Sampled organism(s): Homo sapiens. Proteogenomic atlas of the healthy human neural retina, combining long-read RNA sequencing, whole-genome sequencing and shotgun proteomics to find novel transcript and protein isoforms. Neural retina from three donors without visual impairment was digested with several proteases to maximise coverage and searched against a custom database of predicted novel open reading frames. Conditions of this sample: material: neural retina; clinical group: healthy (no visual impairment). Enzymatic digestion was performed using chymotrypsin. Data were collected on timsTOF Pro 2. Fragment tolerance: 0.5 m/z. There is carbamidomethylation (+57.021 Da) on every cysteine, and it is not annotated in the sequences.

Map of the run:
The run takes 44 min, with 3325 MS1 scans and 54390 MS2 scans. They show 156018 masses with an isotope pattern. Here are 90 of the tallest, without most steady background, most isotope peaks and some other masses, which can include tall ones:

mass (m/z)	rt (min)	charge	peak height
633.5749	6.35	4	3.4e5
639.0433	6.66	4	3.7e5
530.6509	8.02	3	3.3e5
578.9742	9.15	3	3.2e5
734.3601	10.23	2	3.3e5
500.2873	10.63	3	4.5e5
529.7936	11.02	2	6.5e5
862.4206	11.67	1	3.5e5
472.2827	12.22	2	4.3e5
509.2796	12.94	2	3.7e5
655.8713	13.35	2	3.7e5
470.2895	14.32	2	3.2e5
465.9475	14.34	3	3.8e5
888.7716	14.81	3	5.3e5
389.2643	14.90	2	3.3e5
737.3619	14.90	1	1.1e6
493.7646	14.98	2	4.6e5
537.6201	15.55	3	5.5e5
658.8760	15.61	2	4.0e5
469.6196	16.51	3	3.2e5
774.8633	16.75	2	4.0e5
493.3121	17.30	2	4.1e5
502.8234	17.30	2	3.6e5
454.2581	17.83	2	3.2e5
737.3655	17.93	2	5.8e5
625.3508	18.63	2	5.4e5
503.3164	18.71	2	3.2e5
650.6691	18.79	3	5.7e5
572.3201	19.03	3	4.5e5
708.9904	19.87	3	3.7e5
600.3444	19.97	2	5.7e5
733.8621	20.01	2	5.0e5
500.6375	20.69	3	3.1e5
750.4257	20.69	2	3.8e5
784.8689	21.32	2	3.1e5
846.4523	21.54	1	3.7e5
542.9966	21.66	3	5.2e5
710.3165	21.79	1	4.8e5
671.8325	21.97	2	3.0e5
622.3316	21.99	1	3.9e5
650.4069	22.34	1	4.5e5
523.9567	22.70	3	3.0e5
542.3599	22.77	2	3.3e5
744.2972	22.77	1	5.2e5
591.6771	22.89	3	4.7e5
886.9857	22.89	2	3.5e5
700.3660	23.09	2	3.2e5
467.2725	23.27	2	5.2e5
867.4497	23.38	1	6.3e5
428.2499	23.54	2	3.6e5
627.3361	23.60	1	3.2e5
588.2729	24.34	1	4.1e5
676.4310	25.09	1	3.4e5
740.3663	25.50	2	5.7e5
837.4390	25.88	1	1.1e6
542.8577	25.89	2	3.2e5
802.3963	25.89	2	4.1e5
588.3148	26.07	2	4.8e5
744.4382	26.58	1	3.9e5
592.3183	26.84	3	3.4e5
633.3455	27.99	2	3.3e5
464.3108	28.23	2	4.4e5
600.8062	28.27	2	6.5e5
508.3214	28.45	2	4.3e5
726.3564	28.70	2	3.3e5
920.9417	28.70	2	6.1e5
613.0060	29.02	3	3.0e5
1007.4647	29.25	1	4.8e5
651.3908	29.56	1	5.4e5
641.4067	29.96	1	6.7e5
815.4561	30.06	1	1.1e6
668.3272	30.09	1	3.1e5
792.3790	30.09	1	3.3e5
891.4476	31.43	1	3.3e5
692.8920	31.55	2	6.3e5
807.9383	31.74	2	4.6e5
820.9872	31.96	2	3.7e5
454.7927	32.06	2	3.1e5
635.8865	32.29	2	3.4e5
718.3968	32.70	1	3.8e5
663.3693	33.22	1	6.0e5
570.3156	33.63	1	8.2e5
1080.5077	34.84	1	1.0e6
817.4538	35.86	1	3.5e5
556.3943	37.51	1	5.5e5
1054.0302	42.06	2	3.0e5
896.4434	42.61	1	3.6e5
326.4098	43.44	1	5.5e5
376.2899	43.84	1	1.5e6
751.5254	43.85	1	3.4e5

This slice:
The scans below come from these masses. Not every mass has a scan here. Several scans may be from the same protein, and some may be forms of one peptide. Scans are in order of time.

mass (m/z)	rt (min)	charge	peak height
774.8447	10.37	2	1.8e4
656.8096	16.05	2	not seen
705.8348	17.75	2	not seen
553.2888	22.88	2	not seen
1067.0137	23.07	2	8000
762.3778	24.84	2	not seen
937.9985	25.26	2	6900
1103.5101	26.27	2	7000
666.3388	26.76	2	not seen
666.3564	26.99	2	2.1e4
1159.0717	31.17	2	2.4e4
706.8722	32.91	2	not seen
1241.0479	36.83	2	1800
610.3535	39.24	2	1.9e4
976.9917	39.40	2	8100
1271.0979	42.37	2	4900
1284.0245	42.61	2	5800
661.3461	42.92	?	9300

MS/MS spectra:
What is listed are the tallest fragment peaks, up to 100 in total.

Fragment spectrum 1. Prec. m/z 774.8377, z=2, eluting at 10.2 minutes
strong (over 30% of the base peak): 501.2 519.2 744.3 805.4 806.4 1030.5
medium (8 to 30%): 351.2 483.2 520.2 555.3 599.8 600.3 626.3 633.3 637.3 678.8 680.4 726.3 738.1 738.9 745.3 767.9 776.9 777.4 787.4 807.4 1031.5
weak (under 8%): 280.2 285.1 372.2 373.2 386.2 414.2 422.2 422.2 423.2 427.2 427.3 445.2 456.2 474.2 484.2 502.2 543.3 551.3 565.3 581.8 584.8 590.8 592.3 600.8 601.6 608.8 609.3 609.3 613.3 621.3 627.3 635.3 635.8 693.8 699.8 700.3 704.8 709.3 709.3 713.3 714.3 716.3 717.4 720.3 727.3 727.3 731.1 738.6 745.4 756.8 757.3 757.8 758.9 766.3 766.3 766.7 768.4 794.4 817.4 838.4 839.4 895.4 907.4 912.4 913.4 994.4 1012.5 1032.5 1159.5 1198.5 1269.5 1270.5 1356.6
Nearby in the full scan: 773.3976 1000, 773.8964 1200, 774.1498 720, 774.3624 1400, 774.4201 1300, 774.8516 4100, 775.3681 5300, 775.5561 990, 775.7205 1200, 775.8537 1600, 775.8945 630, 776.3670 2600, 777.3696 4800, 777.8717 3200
Fragment matches: 280.2: y3, 285.1: b4-H2O, 351.2: y4, 372.2: b5-H2O, 422.2: y5, 501.2: b6-H2O, 519.2: b6, 520.2: b6 isotope, 637.3: y7, 716.3: a8, 726.3: b8-H2O, 744.3: b8, 745.3: b8 isotope, 787.4: y9-H2O, 805.4: y9, 806.4: y9 isotope, 895.4: b10-NH3, 912.4: b10, 1012.5: y11-H2O, 1030.5: y11, 1031.5: y11 isotope, 1159.5: y12, 1198.5: b13, 1269.5: b14, 1270.5: b14 isotope, 1356.6: b15
Candidate: GSSASEPQPASQAASSS
Confidence: almost certain

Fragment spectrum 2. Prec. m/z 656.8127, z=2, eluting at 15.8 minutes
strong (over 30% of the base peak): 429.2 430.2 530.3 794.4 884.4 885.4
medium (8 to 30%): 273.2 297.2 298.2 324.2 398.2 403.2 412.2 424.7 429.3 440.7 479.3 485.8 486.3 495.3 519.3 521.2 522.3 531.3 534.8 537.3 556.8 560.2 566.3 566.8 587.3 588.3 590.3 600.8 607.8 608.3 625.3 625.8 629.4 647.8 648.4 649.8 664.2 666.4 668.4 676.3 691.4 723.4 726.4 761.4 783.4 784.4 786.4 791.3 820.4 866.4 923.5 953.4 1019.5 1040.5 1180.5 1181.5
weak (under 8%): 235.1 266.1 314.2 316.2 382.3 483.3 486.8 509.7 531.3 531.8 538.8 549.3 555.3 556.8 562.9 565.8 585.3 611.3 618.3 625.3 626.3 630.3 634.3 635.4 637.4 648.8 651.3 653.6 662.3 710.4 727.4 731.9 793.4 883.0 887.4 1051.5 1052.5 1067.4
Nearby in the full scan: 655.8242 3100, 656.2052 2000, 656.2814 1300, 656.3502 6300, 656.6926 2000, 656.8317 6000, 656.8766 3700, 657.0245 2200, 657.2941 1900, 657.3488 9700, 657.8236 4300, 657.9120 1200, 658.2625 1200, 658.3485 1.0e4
Fragment matches: 314.2: y3-H2O, 316.2: b3, 403.2: b4, 412.2: y4-NH3, 429.2: y4, 530.3: y5, 531.3: y5 isotope, 587.3: b6, 611.3: y6-H2O, 629.4: y6, 647.8: precursor-H2O++, 666.4: b7-H2O, 726.4: y7, 727.4: y7 isotope, 783.4: b8, 784.4: b8 isotope, 866.4: b9-H2O, 884.4: b9, 885.4: b9 isotope, 1052.5: b11, 1180.5: b12
Candidate: M[Oxidation]APSPSPVTPAQN
Confidence: almost certain

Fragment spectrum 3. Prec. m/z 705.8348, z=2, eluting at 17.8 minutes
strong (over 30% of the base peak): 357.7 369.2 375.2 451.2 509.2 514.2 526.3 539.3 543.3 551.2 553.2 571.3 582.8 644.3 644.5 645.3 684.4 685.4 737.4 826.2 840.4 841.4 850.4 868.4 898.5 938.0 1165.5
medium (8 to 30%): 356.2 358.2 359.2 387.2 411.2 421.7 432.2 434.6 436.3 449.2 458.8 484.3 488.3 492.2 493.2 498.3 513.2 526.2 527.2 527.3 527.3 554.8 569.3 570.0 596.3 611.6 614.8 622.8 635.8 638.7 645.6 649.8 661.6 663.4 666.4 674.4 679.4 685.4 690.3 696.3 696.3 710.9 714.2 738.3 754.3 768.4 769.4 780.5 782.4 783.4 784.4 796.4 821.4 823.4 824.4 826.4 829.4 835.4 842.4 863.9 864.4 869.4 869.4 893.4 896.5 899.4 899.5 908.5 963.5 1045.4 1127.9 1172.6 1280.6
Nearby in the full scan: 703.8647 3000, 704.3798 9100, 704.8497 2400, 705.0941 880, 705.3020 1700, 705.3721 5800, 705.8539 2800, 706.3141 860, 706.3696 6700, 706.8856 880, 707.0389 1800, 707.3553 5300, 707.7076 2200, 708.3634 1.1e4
Fragment matches: 358.2: y3-NH3, 359.2: a4, 369.2: b4-H2O, 375.2: y3, 387.2: b4, 484.3: b5, 526.2: y5-NH3, 543.3: y5, 553.2: b6-H2O, 571.3: b6, 644.3: y6, 823.4: y8-NH3, 840.4: y8, 841.4: y8 isotope, 850.4: b9-H2O, 868.4: b9, 869.4: b9 isotope
Candidate: MAPSPSPVTPAQNN
Confidence: highly likely

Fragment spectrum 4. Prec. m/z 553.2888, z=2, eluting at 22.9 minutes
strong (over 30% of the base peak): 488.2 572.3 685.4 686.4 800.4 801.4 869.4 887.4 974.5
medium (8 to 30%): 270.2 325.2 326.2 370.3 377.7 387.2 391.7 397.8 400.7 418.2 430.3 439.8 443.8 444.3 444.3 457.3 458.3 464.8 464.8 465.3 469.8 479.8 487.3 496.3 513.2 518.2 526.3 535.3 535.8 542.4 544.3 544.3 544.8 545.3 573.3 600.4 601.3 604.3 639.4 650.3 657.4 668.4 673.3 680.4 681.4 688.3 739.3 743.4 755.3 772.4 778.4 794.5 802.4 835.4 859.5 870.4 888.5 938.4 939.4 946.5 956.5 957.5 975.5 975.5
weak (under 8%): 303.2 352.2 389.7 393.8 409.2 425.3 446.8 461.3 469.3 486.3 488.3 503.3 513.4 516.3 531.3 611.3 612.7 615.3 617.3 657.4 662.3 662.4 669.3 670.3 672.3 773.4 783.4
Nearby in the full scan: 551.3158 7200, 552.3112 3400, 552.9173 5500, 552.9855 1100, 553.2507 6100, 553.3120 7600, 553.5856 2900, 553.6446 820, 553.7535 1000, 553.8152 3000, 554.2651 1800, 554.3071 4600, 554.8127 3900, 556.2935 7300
Fragment matches: 352.2: b4-H2O, 370.3: b4, 457.3: b5, 458.3: b5 isotope, 488.2: b10++, 516.3: y5-H2O, 572.3: b6, 573.3: b6 isotope, 657.4: a7, 668.4: b7-NH3, 685.4: b7, 783.4: b8-NH3, 800.4: b8, 801.4: b8 isotope, 869.4: b9-H2O, 887.4: b9, 956.5: b10-H2O, 974.5: b10, 975.5: b10 isotope
Candidate: KALGSDLDSSL
Confidence: almost certain

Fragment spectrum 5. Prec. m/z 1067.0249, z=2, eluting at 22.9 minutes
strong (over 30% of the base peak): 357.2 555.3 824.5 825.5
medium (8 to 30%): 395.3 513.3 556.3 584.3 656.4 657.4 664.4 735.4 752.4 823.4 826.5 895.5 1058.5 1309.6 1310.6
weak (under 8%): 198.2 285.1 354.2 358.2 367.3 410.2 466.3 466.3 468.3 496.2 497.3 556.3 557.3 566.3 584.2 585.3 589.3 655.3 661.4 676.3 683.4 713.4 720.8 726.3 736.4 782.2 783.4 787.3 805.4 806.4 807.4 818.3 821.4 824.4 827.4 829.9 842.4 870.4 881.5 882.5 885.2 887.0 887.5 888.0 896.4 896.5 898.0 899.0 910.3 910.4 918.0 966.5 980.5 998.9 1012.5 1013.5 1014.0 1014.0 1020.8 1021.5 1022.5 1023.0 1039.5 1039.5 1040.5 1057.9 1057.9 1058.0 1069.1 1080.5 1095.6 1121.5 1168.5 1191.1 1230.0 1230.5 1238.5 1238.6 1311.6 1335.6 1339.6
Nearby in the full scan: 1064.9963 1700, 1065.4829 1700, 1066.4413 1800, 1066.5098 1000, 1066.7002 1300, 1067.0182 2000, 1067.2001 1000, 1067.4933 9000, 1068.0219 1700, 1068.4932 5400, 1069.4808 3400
Fragment matches: 357.2: y4, 358.2: y4 isotope, 513.3: b6, 555.3: y6, 566.3: b7-H2O, 584.3: b7, 585.3: b7 isotope, 656.4: y7, 752.4: b9, 805.4: b10-H2O, 823.4: b10, 824.5: y9, 825.5: y9 isotope, 895.5: y10, 896.4: y10 isotope, 910.4: b11, 966.5: y11, 1021.5: b12-H2O, 1039.5: b12, 1238.6: b15, 1309.6: b16
Candidate: AASPGEAPAASEGAAAPATPTPVAA
Confidence: almost certain

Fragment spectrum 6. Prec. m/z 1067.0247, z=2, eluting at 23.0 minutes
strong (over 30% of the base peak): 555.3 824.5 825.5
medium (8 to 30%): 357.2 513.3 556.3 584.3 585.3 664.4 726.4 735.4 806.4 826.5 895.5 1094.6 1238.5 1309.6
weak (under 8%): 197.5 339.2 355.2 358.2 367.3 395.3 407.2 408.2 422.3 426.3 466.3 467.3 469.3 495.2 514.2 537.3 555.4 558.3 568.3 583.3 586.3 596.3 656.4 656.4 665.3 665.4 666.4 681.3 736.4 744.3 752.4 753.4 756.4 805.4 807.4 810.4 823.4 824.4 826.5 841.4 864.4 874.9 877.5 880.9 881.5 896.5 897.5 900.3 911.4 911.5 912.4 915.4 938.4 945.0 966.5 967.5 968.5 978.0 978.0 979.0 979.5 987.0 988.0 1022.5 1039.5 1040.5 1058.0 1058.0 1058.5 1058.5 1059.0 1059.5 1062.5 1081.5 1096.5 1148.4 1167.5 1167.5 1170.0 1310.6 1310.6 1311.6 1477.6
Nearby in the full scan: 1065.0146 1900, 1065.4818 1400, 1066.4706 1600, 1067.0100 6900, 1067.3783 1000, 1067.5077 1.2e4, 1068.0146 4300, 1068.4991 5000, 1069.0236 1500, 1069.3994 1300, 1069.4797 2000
The same precursor as scan 5 and at about the same time. Recurring here: that scan's b15, b16, y4, y6, y7, y9, y10 and y11.
Fragment matches: 339.2: y4-H2O, 357.2: y4, 358.2: y4 isotope, 495.2: b6-H2O, 513.3: b6, 514.2: b6 isotope, 537.3: y6-H2O, 555.3: y6, 584.3: b7, 585.3: b7 isotope, 656.4: y7, 681.3: b8, 752.4: b9, 805.4: b10-H2O, 806.4: y9-H2O, 823.4: b10, 824.5: y9, 825.5: y9 isotope, 877.5: y10-H2O, 895.5: y10, 896.5: y10 isotope, 966.5: y11, 1039.5: b12, 1040.5: b12 isotope, 1094.6: y13, 1096.5: b13, 1167.5: b14, 1238.5: b15, 1309.6: b16, 1310.6: b16 isotope, 1477.6: b18
Candidate: AASPGEAPAASEGAAAPATPTPVAA
Confidence: almost certain

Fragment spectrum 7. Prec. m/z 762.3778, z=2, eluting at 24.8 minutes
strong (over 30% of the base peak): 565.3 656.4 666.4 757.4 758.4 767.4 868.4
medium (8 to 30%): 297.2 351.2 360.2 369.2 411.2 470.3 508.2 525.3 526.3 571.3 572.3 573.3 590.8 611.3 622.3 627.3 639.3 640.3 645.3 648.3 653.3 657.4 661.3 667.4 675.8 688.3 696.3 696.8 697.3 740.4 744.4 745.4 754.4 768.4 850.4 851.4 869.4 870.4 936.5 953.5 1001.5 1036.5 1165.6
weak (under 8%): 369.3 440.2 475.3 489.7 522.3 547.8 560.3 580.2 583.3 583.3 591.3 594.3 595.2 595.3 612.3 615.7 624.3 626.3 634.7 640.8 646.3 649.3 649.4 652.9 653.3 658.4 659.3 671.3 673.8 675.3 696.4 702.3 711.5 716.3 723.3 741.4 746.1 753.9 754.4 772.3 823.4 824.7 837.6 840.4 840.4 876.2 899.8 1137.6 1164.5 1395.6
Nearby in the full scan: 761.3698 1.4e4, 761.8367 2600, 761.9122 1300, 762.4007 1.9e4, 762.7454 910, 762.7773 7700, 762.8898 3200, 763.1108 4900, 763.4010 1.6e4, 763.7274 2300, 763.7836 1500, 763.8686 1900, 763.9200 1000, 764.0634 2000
Against scan 3, the neutral mass is about 113.09 Da heavier. Shared peaks include scan 3's b6 and b9. Shifted by that mass: scan 3's y5 to 656.4 (y6 here), y6 to 757.4 (y7 here), y8 to 953.5 (y9 here).
Fragment matches: 360.2: y3, 369.2: b4-H2O, 470.3: y4-H2O, 571.3: b6, 572.3: b6 isotope, 639.3: y6-NH3, 640.3: y6-NH3 isotope, 656.4: y6, 657.4: y6 isotope, 740.4: y7-NH3, 741.4: y7-NH3 isotope, 757.4: y7, 767.4: b8, 768.4: b8 isotope, 840.4: a9, 850.4: b9-H2O, 868.4: b9, 869.4: b9 isotope, 936.5: y9-NH3, 953.5: y9, 1036.5: b11, 1137.6: y11, 1164.5: b12
Candidate: MAPSPSPVTPAQNNL
Confidence: highly likely

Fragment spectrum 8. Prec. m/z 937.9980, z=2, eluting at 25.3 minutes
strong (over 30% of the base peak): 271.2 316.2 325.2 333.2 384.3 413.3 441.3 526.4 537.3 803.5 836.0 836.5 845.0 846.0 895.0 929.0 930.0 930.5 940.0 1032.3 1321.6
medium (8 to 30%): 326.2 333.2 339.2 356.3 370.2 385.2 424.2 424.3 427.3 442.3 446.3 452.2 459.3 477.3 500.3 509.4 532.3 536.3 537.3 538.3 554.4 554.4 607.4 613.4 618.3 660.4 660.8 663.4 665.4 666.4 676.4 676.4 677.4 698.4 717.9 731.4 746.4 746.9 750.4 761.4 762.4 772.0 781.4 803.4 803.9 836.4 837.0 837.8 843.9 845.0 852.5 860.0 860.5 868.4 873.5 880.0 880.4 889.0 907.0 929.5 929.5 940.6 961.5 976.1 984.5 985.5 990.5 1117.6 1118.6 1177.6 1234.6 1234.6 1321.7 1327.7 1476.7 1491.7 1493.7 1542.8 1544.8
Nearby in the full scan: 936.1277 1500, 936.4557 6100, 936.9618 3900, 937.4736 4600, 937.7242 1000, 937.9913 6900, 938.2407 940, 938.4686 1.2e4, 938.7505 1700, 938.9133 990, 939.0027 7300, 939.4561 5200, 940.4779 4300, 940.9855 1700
Fragment matches: 271.2: b3, 316.2: y2-NH3, 333.2: y2, 356.3: a4, 384.3: b4, 385.2: b4 isotope, 413.3: a5, 424.3: b5-NH3, 441.3: b5, 442.3: b5 isotope, 446.3: y3, 526.4: a6, 536.3: b6-H2O, 537.3: b6-NH3, 538.3: b6-NH3 isotope, 554.4: b6, 613.4: a7, 618.3: y5, 698.4: b8, 717.9: y13++, 746.4: y6, 781.4: b9-H2O, 836.0: b17++, 860.0: y16++, 929.0: precursor-H2O++, 984.5: b11-NH3, 1177.6: y10, 1234.6: y11, 1321.6: y12, 1491.7: y14, 1542.8: b16
Candidate: VGNLGISGTTTKKGDLQW
Confidence: almost certain

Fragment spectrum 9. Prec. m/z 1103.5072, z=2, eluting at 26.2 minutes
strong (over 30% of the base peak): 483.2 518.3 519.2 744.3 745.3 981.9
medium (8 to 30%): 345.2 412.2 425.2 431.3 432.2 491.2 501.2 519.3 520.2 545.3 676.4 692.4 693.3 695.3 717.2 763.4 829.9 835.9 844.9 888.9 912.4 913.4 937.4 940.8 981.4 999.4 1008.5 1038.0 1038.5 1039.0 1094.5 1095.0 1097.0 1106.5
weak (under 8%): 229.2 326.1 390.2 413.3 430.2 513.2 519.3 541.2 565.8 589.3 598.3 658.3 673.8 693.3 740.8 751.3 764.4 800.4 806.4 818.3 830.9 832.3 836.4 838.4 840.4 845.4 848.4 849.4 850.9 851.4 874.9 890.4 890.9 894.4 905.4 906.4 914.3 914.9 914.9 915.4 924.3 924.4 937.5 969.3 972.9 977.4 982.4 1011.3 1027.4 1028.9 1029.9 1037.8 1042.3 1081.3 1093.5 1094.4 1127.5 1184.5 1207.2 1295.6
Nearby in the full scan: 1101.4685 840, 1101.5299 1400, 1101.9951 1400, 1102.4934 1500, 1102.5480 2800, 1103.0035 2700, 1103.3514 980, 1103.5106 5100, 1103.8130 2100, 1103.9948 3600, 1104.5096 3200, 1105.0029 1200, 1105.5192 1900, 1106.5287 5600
Against scan 1, the neutral mass is about 657.34 Da heavier. The peaks in common include scan 1's b6, b8 and b10. Moved by the same mass: that scan's y3 to 937.4 (y10 here), y4 to 1008.5 (y11 here).
Fragment matches: 390.2: b5, 431.3: y4, 491.2: a6, 501.2: b6-H2O, 518.3: y5, 519.2: b6, 589.3: y6, 598.3: b7-H2O, 658.3: y7-H2O, 676.4: y7, 744.3: b8, 745.3: b8 isotope, 763.4: y8, 764.4: y8 isotope, 894.4: b10-H2O, 912.4: b10, 937.4: y10, 981.4: b11-H2O, 999.4: b11, 1008.5: y11, 1094.5: precursor-H2O++, 1127.5: b12
Candidate: GSSASEPQPASQAASSSSASADLL
Confidence: almost certain

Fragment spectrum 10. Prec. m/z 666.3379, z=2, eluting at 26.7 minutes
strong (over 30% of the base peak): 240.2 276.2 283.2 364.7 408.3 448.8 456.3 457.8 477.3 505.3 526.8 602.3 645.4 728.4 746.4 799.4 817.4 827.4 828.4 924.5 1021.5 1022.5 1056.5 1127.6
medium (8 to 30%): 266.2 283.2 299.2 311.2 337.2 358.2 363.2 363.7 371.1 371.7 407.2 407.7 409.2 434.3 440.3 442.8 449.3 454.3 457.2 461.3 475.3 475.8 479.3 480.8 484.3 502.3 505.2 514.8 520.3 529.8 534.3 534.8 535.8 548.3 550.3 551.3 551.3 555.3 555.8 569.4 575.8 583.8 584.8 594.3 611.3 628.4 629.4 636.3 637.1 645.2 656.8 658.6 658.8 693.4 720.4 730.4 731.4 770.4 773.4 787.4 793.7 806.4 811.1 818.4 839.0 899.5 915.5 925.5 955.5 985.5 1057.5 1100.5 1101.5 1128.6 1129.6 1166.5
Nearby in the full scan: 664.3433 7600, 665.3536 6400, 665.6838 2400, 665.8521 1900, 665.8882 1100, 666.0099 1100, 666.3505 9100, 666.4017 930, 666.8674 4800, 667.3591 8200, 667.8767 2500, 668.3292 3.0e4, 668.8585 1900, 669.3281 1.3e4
Fragment matches: 240.2: b3, 276.2: y2, 283.2: a4, 311.2: b4, 408.3: b5, 409.2: b5 isotope, 477.3: a6, 505.2: y5 or b6, 602.3: b7, 730.4: y8, 731.4: y8 isotope, 770.4: b9, 827.4: y9, 828.4: y9 isotope, 924.5: y10, 925.5: y10 isotope, 955.5: b12, 1021.5: y11, 1022.5: y11 isotope, 1056.5: b13, 1057.5: b13 isotope, 1127.6: b14, 1128.6: b14 isotope
Candidate: AAPAPPPPAGGATAW
Confidence: almost certain

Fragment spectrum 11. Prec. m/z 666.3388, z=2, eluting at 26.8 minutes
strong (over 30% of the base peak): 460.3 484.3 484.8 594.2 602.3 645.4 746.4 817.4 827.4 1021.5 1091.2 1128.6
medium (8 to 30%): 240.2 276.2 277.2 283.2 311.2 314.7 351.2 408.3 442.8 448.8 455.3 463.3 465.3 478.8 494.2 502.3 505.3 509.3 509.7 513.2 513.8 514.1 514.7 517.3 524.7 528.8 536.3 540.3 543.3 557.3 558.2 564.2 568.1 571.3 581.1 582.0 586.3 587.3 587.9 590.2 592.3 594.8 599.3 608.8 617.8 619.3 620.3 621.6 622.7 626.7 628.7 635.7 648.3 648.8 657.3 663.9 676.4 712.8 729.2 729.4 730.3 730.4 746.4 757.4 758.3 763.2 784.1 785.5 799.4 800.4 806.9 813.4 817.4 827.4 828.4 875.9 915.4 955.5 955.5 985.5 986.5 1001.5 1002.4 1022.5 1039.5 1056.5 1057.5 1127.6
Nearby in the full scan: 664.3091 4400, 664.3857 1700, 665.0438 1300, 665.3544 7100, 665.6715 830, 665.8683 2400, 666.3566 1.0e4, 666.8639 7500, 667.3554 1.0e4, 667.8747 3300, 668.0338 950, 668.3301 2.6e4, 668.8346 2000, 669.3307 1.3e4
Same precursor as scan 10 and at about the same time. Recurring here: that scan's b7, b12, b13, b14, y2, y8, y9 and y11.
Fragment matches: 240.2: b3, 276.2: y2, 283.2: a4, 311.2: b4, 408.3: b5, 505.3: b6 or y5, 602.3: b7, 657.3: precursor-H2O++, 730.4: y8, 827.4: y9, 955.5: b12, 1021.5: y11, 1022.5: y11 isotope, 1056.5: b13, 1127.6: b14
Candidate: AAPAPPPPAGGATAW
Confidence: highly likely

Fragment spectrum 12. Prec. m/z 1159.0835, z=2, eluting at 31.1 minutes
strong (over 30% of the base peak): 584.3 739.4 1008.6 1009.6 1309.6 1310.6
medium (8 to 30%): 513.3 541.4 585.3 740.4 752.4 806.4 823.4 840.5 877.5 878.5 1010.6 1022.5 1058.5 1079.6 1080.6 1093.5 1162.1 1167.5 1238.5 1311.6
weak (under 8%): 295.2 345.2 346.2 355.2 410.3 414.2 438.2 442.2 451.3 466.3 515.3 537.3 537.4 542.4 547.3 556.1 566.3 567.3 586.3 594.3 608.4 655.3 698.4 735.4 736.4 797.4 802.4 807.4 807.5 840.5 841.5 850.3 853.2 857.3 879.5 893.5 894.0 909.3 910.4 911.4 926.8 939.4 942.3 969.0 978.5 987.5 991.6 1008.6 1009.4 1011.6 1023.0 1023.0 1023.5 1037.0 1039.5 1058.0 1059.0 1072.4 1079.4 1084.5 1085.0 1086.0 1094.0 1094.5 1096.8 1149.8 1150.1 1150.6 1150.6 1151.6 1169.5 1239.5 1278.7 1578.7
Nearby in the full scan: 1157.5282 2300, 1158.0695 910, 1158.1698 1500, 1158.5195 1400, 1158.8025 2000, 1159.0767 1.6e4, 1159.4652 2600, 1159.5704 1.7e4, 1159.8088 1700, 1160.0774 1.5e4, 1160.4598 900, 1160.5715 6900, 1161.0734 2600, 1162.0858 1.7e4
Against scan 5, this peptide measures about 184.12 Da heavier. Shared peaks include scan 5's b6, b7, b9, b10, b12, b15 and b16. Moved by the same mass: that scan's y4 to 541.4 (y6 here), y6 to 739.4 (y8 here), y7 to 840.5 (y9 here), y9 to 1008.6 (y11 here), y10 to 1079.6 (y12 here).
Fragment matches: 345.2: y4, 513.3: b6, 541.4: y6, 542.4: y6 isotope, 566.3: b7-H2O, 584.3: b7, 585.3: b7 isotope, 739.4: y8, 752.4: b9, 823.4: b10, 840.5: y9, 911.4: y10, 1008.6: y11, 1039.5: b12, 1079.6: y12, 1080.6: y12 isotope, 1167.5: b14, 1238.5: b15, 1239.5: b15 isotope, 1278.7: y15, 1309.6: b16, 1310.6: b16 isotope, 1578.7: b19
Candidate: AASPGEAPAASEGAAAPATPTPVAAAL
Confidence: almost certain

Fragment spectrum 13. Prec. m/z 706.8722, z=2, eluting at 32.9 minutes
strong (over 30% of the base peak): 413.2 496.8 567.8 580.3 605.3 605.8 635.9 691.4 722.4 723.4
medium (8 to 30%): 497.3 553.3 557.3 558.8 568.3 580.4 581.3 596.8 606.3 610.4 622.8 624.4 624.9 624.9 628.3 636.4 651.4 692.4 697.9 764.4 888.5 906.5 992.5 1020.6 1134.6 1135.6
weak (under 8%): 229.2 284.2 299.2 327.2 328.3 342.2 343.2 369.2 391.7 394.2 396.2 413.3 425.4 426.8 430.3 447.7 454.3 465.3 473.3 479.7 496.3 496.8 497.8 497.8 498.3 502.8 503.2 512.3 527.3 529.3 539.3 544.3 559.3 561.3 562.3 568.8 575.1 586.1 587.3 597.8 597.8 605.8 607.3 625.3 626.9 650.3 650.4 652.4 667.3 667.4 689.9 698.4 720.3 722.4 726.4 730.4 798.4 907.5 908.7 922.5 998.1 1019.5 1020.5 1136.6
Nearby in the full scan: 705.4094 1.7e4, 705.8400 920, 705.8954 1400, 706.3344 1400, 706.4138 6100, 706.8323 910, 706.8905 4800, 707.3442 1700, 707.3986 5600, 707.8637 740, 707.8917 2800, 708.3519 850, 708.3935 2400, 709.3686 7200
Fragment matches: 394.2: y3, 465.3: b5, 567.8: b12++, 580.3: b6, 624.4: b13++, 635.9: y12++, 651.4: b7, 652.4: b7 isotope, 691.4: y6, 692.4: y6 isotope, 697.9: precursor-H2O++, 722.4: b8, 888.5: b10-H2O, 906.5: b10, 907.5: b10 isotope, 1019.5: b11, 1134.6: b12, 1135.6: b12 isotope
Candidate: AAPKPDAAPSIDLF
Confidence: almost certain

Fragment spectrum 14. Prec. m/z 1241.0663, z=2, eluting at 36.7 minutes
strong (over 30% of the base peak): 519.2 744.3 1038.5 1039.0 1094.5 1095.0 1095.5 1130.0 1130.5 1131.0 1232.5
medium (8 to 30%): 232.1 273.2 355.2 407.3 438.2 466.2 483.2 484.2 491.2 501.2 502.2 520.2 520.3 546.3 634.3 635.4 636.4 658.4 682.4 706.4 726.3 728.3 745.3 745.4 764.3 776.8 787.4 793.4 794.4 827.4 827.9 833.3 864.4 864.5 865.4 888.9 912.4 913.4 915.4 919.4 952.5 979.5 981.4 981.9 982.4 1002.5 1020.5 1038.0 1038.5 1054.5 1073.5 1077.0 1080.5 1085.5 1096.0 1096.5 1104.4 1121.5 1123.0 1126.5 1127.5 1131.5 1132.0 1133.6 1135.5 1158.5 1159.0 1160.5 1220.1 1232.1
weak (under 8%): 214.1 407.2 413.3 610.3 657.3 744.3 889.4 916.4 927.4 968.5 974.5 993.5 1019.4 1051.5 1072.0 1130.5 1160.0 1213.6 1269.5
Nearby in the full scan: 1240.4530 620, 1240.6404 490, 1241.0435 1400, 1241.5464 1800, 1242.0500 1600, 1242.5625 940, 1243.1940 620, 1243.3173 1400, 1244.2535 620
Relative to scan 9, this peptide measures about 275.12 Da heavier. The peaks in common include that scan's b6, b8, b10 and b12. Shifted by that mass: scan 9's y4 to 706.4 (y7 here), y5 to 793.4 (y8 here), y6 to 864.5 (y9 here), y8 to 1038.5 (y11 here).
Fragment matches: 214.1: b3-H2O, 232.1: b3, 407.3: y4, 491.2: a6, 501.2: b6-H2O, 519.2: b6, 520.3: y5, 635.4: y6, 636.4: y6 isotope, 706.4: y7, 726.3: b8-H2O, 744.3: b8, 745.3: b8 isotope, 793.4: y8, 864.5: y9, 865.4: y9 isotope, 912.4: b10, 913.4: b10 isotope, 981.4: b11-H2O, 982.4: b11-NH3, 1038.5: y11, 1127.5: b12, 1232.5: precursor-H2O++, 1269.5: b14
Candidate: GSSASEPQPASQAASSSSASADLLAGF
Confidence: almost certain

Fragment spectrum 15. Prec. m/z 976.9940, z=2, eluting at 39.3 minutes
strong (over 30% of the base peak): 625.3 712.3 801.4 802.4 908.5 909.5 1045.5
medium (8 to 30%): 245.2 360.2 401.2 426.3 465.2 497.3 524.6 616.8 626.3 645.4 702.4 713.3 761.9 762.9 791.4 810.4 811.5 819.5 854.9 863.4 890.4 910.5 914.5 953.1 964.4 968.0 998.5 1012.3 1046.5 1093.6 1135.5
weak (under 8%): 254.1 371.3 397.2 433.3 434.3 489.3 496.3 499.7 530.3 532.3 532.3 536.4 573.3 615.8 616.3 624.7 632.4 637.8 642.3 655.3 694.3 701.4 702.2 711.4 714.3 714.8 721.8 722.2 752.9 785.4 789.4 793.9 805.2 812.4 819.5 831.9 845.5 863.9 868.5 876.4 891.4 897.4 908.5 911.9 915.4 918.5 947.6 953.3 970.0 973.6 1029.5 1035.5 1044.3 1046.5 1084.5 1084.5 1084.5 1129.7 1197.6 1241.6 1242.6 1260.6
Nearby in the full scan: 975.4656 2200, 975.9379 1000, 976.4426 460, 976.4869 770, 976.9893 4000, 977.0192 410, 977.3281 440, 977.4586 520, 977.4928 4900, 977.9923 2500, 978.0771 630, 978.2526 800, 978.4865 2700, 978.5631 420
Fragment matches: 245.2: y2, 254.1: b3-H2O, 360.2: y3, 497.3: b5, 532.3: y5, 625.3: b7, 626.3: b7 isotope, 645.4: y6, 694.3: b8-H2O, 712.3: b8, 713.3: b8 isotope, 791.4: b9-H2O, 819.5: y8, 890.4: b10-H2O, 908.5: b10, 968.0: precursor-H2O++, 1045.5: y10, 1046.5: y10 isotope, 1241.6: y12
Candidate: SSPPQGASPVPESSLTADLL
Confidence: highly likely

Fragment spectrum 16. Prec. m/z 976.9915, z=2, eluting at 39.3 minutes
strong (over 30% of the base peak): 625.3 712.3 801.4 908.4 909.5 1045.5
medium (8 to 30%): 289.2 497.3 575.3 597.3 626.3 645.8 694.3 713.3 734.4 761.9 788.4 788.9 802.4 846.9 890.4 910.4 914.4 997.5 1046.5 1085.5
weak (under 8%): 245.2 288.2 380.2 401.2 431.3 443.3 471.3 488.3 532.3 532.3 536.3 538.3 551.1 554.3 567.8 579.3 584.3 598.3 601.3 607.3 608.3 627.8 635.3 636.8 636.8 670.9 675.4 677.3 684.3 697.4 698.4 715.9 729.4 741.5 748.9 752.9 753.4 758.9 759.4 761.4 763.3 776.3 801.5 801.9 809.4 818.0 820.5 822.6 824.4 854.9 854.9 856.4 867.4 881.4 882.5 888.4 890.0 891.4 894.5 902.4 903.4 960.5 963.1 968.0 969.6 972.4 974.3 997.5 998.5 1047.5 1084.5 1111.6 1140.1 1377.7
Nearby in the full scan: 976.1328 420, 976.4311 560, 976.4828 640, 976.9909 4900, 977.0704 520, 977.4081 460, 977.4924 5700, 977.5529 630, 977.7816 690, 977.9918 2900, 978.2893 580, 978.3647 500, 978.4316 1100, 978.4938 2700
Same precursor as scan 15 and at about the same time. The peaks in common include scan 15's b5, b7, b8, b10, y2, y5 and y10.
Fragment matches: 245.2: y2, 431.3: y4, 497.3: b5, 532.3: y5, 536.3: b6-H2O, 554.3: b6, 597.3: a7, 607.3: b7-H2O, 625.3: b7, 626.3: b7 isotope, 684.3: a8, 694.3: b8-H2O, 712.3: b8, 713.3: b8 isotope, 801.4: y8-H2O, 809.4: b9, 890.4: b10-H2O, 908.4: b10, 909.5: b10 isotope, 1045.5: y10, 1046.5: y10 isotope
Candidate: SSPPQGASPVPESSLTADLL
Confidence: almost certain

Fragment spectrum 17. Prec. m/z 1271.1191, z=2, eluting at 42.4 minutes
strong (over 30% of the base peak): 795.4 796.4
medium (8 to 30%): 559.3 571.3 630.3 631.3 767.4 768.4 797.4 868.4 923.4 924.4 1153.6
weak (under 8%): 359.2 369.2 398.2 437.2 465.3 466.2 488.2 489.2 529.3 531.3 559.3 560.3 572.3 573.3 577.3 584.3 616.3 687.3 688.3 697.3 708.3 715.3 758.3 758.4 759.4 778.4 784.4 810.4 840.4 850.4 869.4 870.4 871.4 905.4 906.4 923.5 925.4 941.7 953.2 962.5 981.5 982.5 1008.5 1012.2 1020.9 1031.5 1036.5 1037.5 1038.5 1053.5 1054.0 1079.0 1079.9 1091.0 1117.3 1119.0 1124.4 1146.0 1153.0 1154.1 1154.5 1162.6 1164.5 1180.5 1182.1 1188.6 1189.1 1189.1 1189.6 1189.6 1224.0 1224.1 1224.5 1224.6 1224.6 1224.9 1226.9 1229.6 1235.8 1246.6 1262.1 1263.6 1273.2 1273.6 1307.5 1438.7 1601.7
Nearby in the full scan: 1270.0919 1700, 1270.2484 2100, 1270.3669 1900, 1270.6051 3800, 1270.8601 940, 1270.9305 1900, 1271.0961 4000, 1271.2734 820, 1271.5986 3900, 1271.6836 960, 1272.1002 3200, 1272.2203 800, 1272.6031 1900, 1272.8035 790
Against scan 7, this peptide measures about 1017.48 Da heavier. The peaks in common include scan 7's b6, b8, b9 and b12.
Fragment matches: 359.2: a4, 369.2: b4-H2O, 437.2: y4, 571.3: b6, 572.3: b6 isotope, 767.4: b8, 768.4: b8 isotope, 778.4: y7-NH3, 795.4: y7, 796.4: y7 isotope, 850.4: b9-H2O, 868.4: b9, 869.4: b9 isotope, 906.4: y8-NH3, 923.4: y8, 1164.5: b12, 1262.1: precursor-H2O++
Candidate: MAPSPSPVTPAQNNLLQPNFEAAF
Confidence: highly likely

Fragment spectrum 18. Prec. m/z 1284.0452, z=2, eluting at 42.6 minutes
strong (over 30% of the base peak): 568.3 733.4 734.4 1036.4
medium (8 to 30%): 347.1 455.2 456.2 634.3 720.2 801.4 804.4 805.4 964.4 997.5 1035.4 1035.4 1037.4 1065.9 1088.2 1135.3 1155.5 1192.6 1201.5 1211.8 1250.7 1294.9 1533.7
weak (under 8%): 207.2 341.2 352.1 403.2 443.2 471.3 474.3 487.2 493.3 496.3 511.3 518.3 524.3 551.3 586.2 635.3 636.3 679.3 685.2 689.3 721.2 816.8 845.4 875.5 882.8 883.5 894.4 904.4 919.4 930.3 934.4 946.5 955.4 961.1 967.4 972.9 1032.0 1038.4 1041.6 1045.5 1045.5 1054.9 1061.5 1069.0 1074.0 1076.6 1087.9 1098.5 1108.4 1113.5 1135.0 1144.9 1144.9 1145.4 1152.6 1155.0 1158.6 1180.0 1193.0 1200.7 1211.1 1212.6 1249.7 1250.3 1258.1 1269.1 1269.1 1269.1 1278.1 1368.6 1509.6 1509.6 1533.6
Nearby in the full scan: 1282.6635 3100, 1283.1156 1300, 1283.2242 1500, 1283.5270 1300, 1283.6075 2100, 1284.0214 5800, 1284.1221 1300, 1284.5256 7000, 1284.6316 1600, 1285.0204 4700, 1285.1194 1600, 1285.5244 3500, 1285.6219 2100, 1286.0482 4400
Fragment matches: 347.1: b3, 636.3: y5, 720.2: b7, 721.2: b7 isotope, 733.4: y6, 734.4: y6 isotope, 804.4: y7, 875.5: y8, 946.5: b9-H2O, 964.4: b9, 1035.4: b10, 1201.5: b12-H2O
Candidate: DACSGNDPFAPSEGSAEAAPELDLF
Confidence: highly likely

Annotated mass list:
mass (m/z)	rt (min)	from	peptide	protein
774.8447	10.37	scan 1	GSSASEPQPASQAASSS	SNAP91
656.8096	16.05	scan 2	M[Oxidation]APSPSPVTPAQN	SNAP91
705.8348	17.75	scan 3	MAPSPSPVTPAQNN	SNAP91
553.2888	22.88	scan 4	KALGSDLDSSL	SNAP91
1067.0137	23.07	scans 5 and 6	AASPGEAPAASEGAAAPATPTPVAA	SNAP91
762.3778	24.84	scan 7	MAPSPSPVTPAQNNL	SNAP91
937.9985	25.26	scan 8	VGNLGISGTTTKKGDLQW	SNAP91
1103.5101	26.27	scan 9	GSSASEPQPASQAASSSSASADLL	SNAP91
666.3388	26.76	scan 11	AAPAPPPPAGGATAW	SNAP91
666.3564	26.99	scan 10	AAPAPPPPAGGATAW	SNAP91
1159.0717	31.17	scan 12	AASPGEAPAASEGAAAPATPTPVAAAL	SNAP91
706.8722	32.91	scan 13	AAPKPDAAPSIDLF	SNAP91
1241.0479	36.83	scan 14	GSSASEPQPASQAASSSSASADLLAGF	SNAP91
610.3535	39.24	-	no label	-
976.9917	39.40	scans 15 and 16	SSPPQGASPVPESSLTADLL	SNAP91
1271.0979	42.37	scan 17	MAPSPSPVTPAQNNLLQPNFEAAF	SNAP91
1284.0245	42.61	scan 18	DACSGNDPFAPSEGSAEAAPELDLF	SNAP91
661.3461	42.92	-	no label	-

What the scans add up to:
- Scans 1, 2, 3, 4, 5, 6, 7, 8, 9, 10, 11, 12, 13, 14, 15, 16, 17 and 18: 15 peptides of Clathrin coat assembly protein AP180 (SNAP91, O60641). These scans cover residues 365-379, 445-496, 576-589, 595-614, 647-673, 678-701, 751-761 and 765-782 of its 907 residues.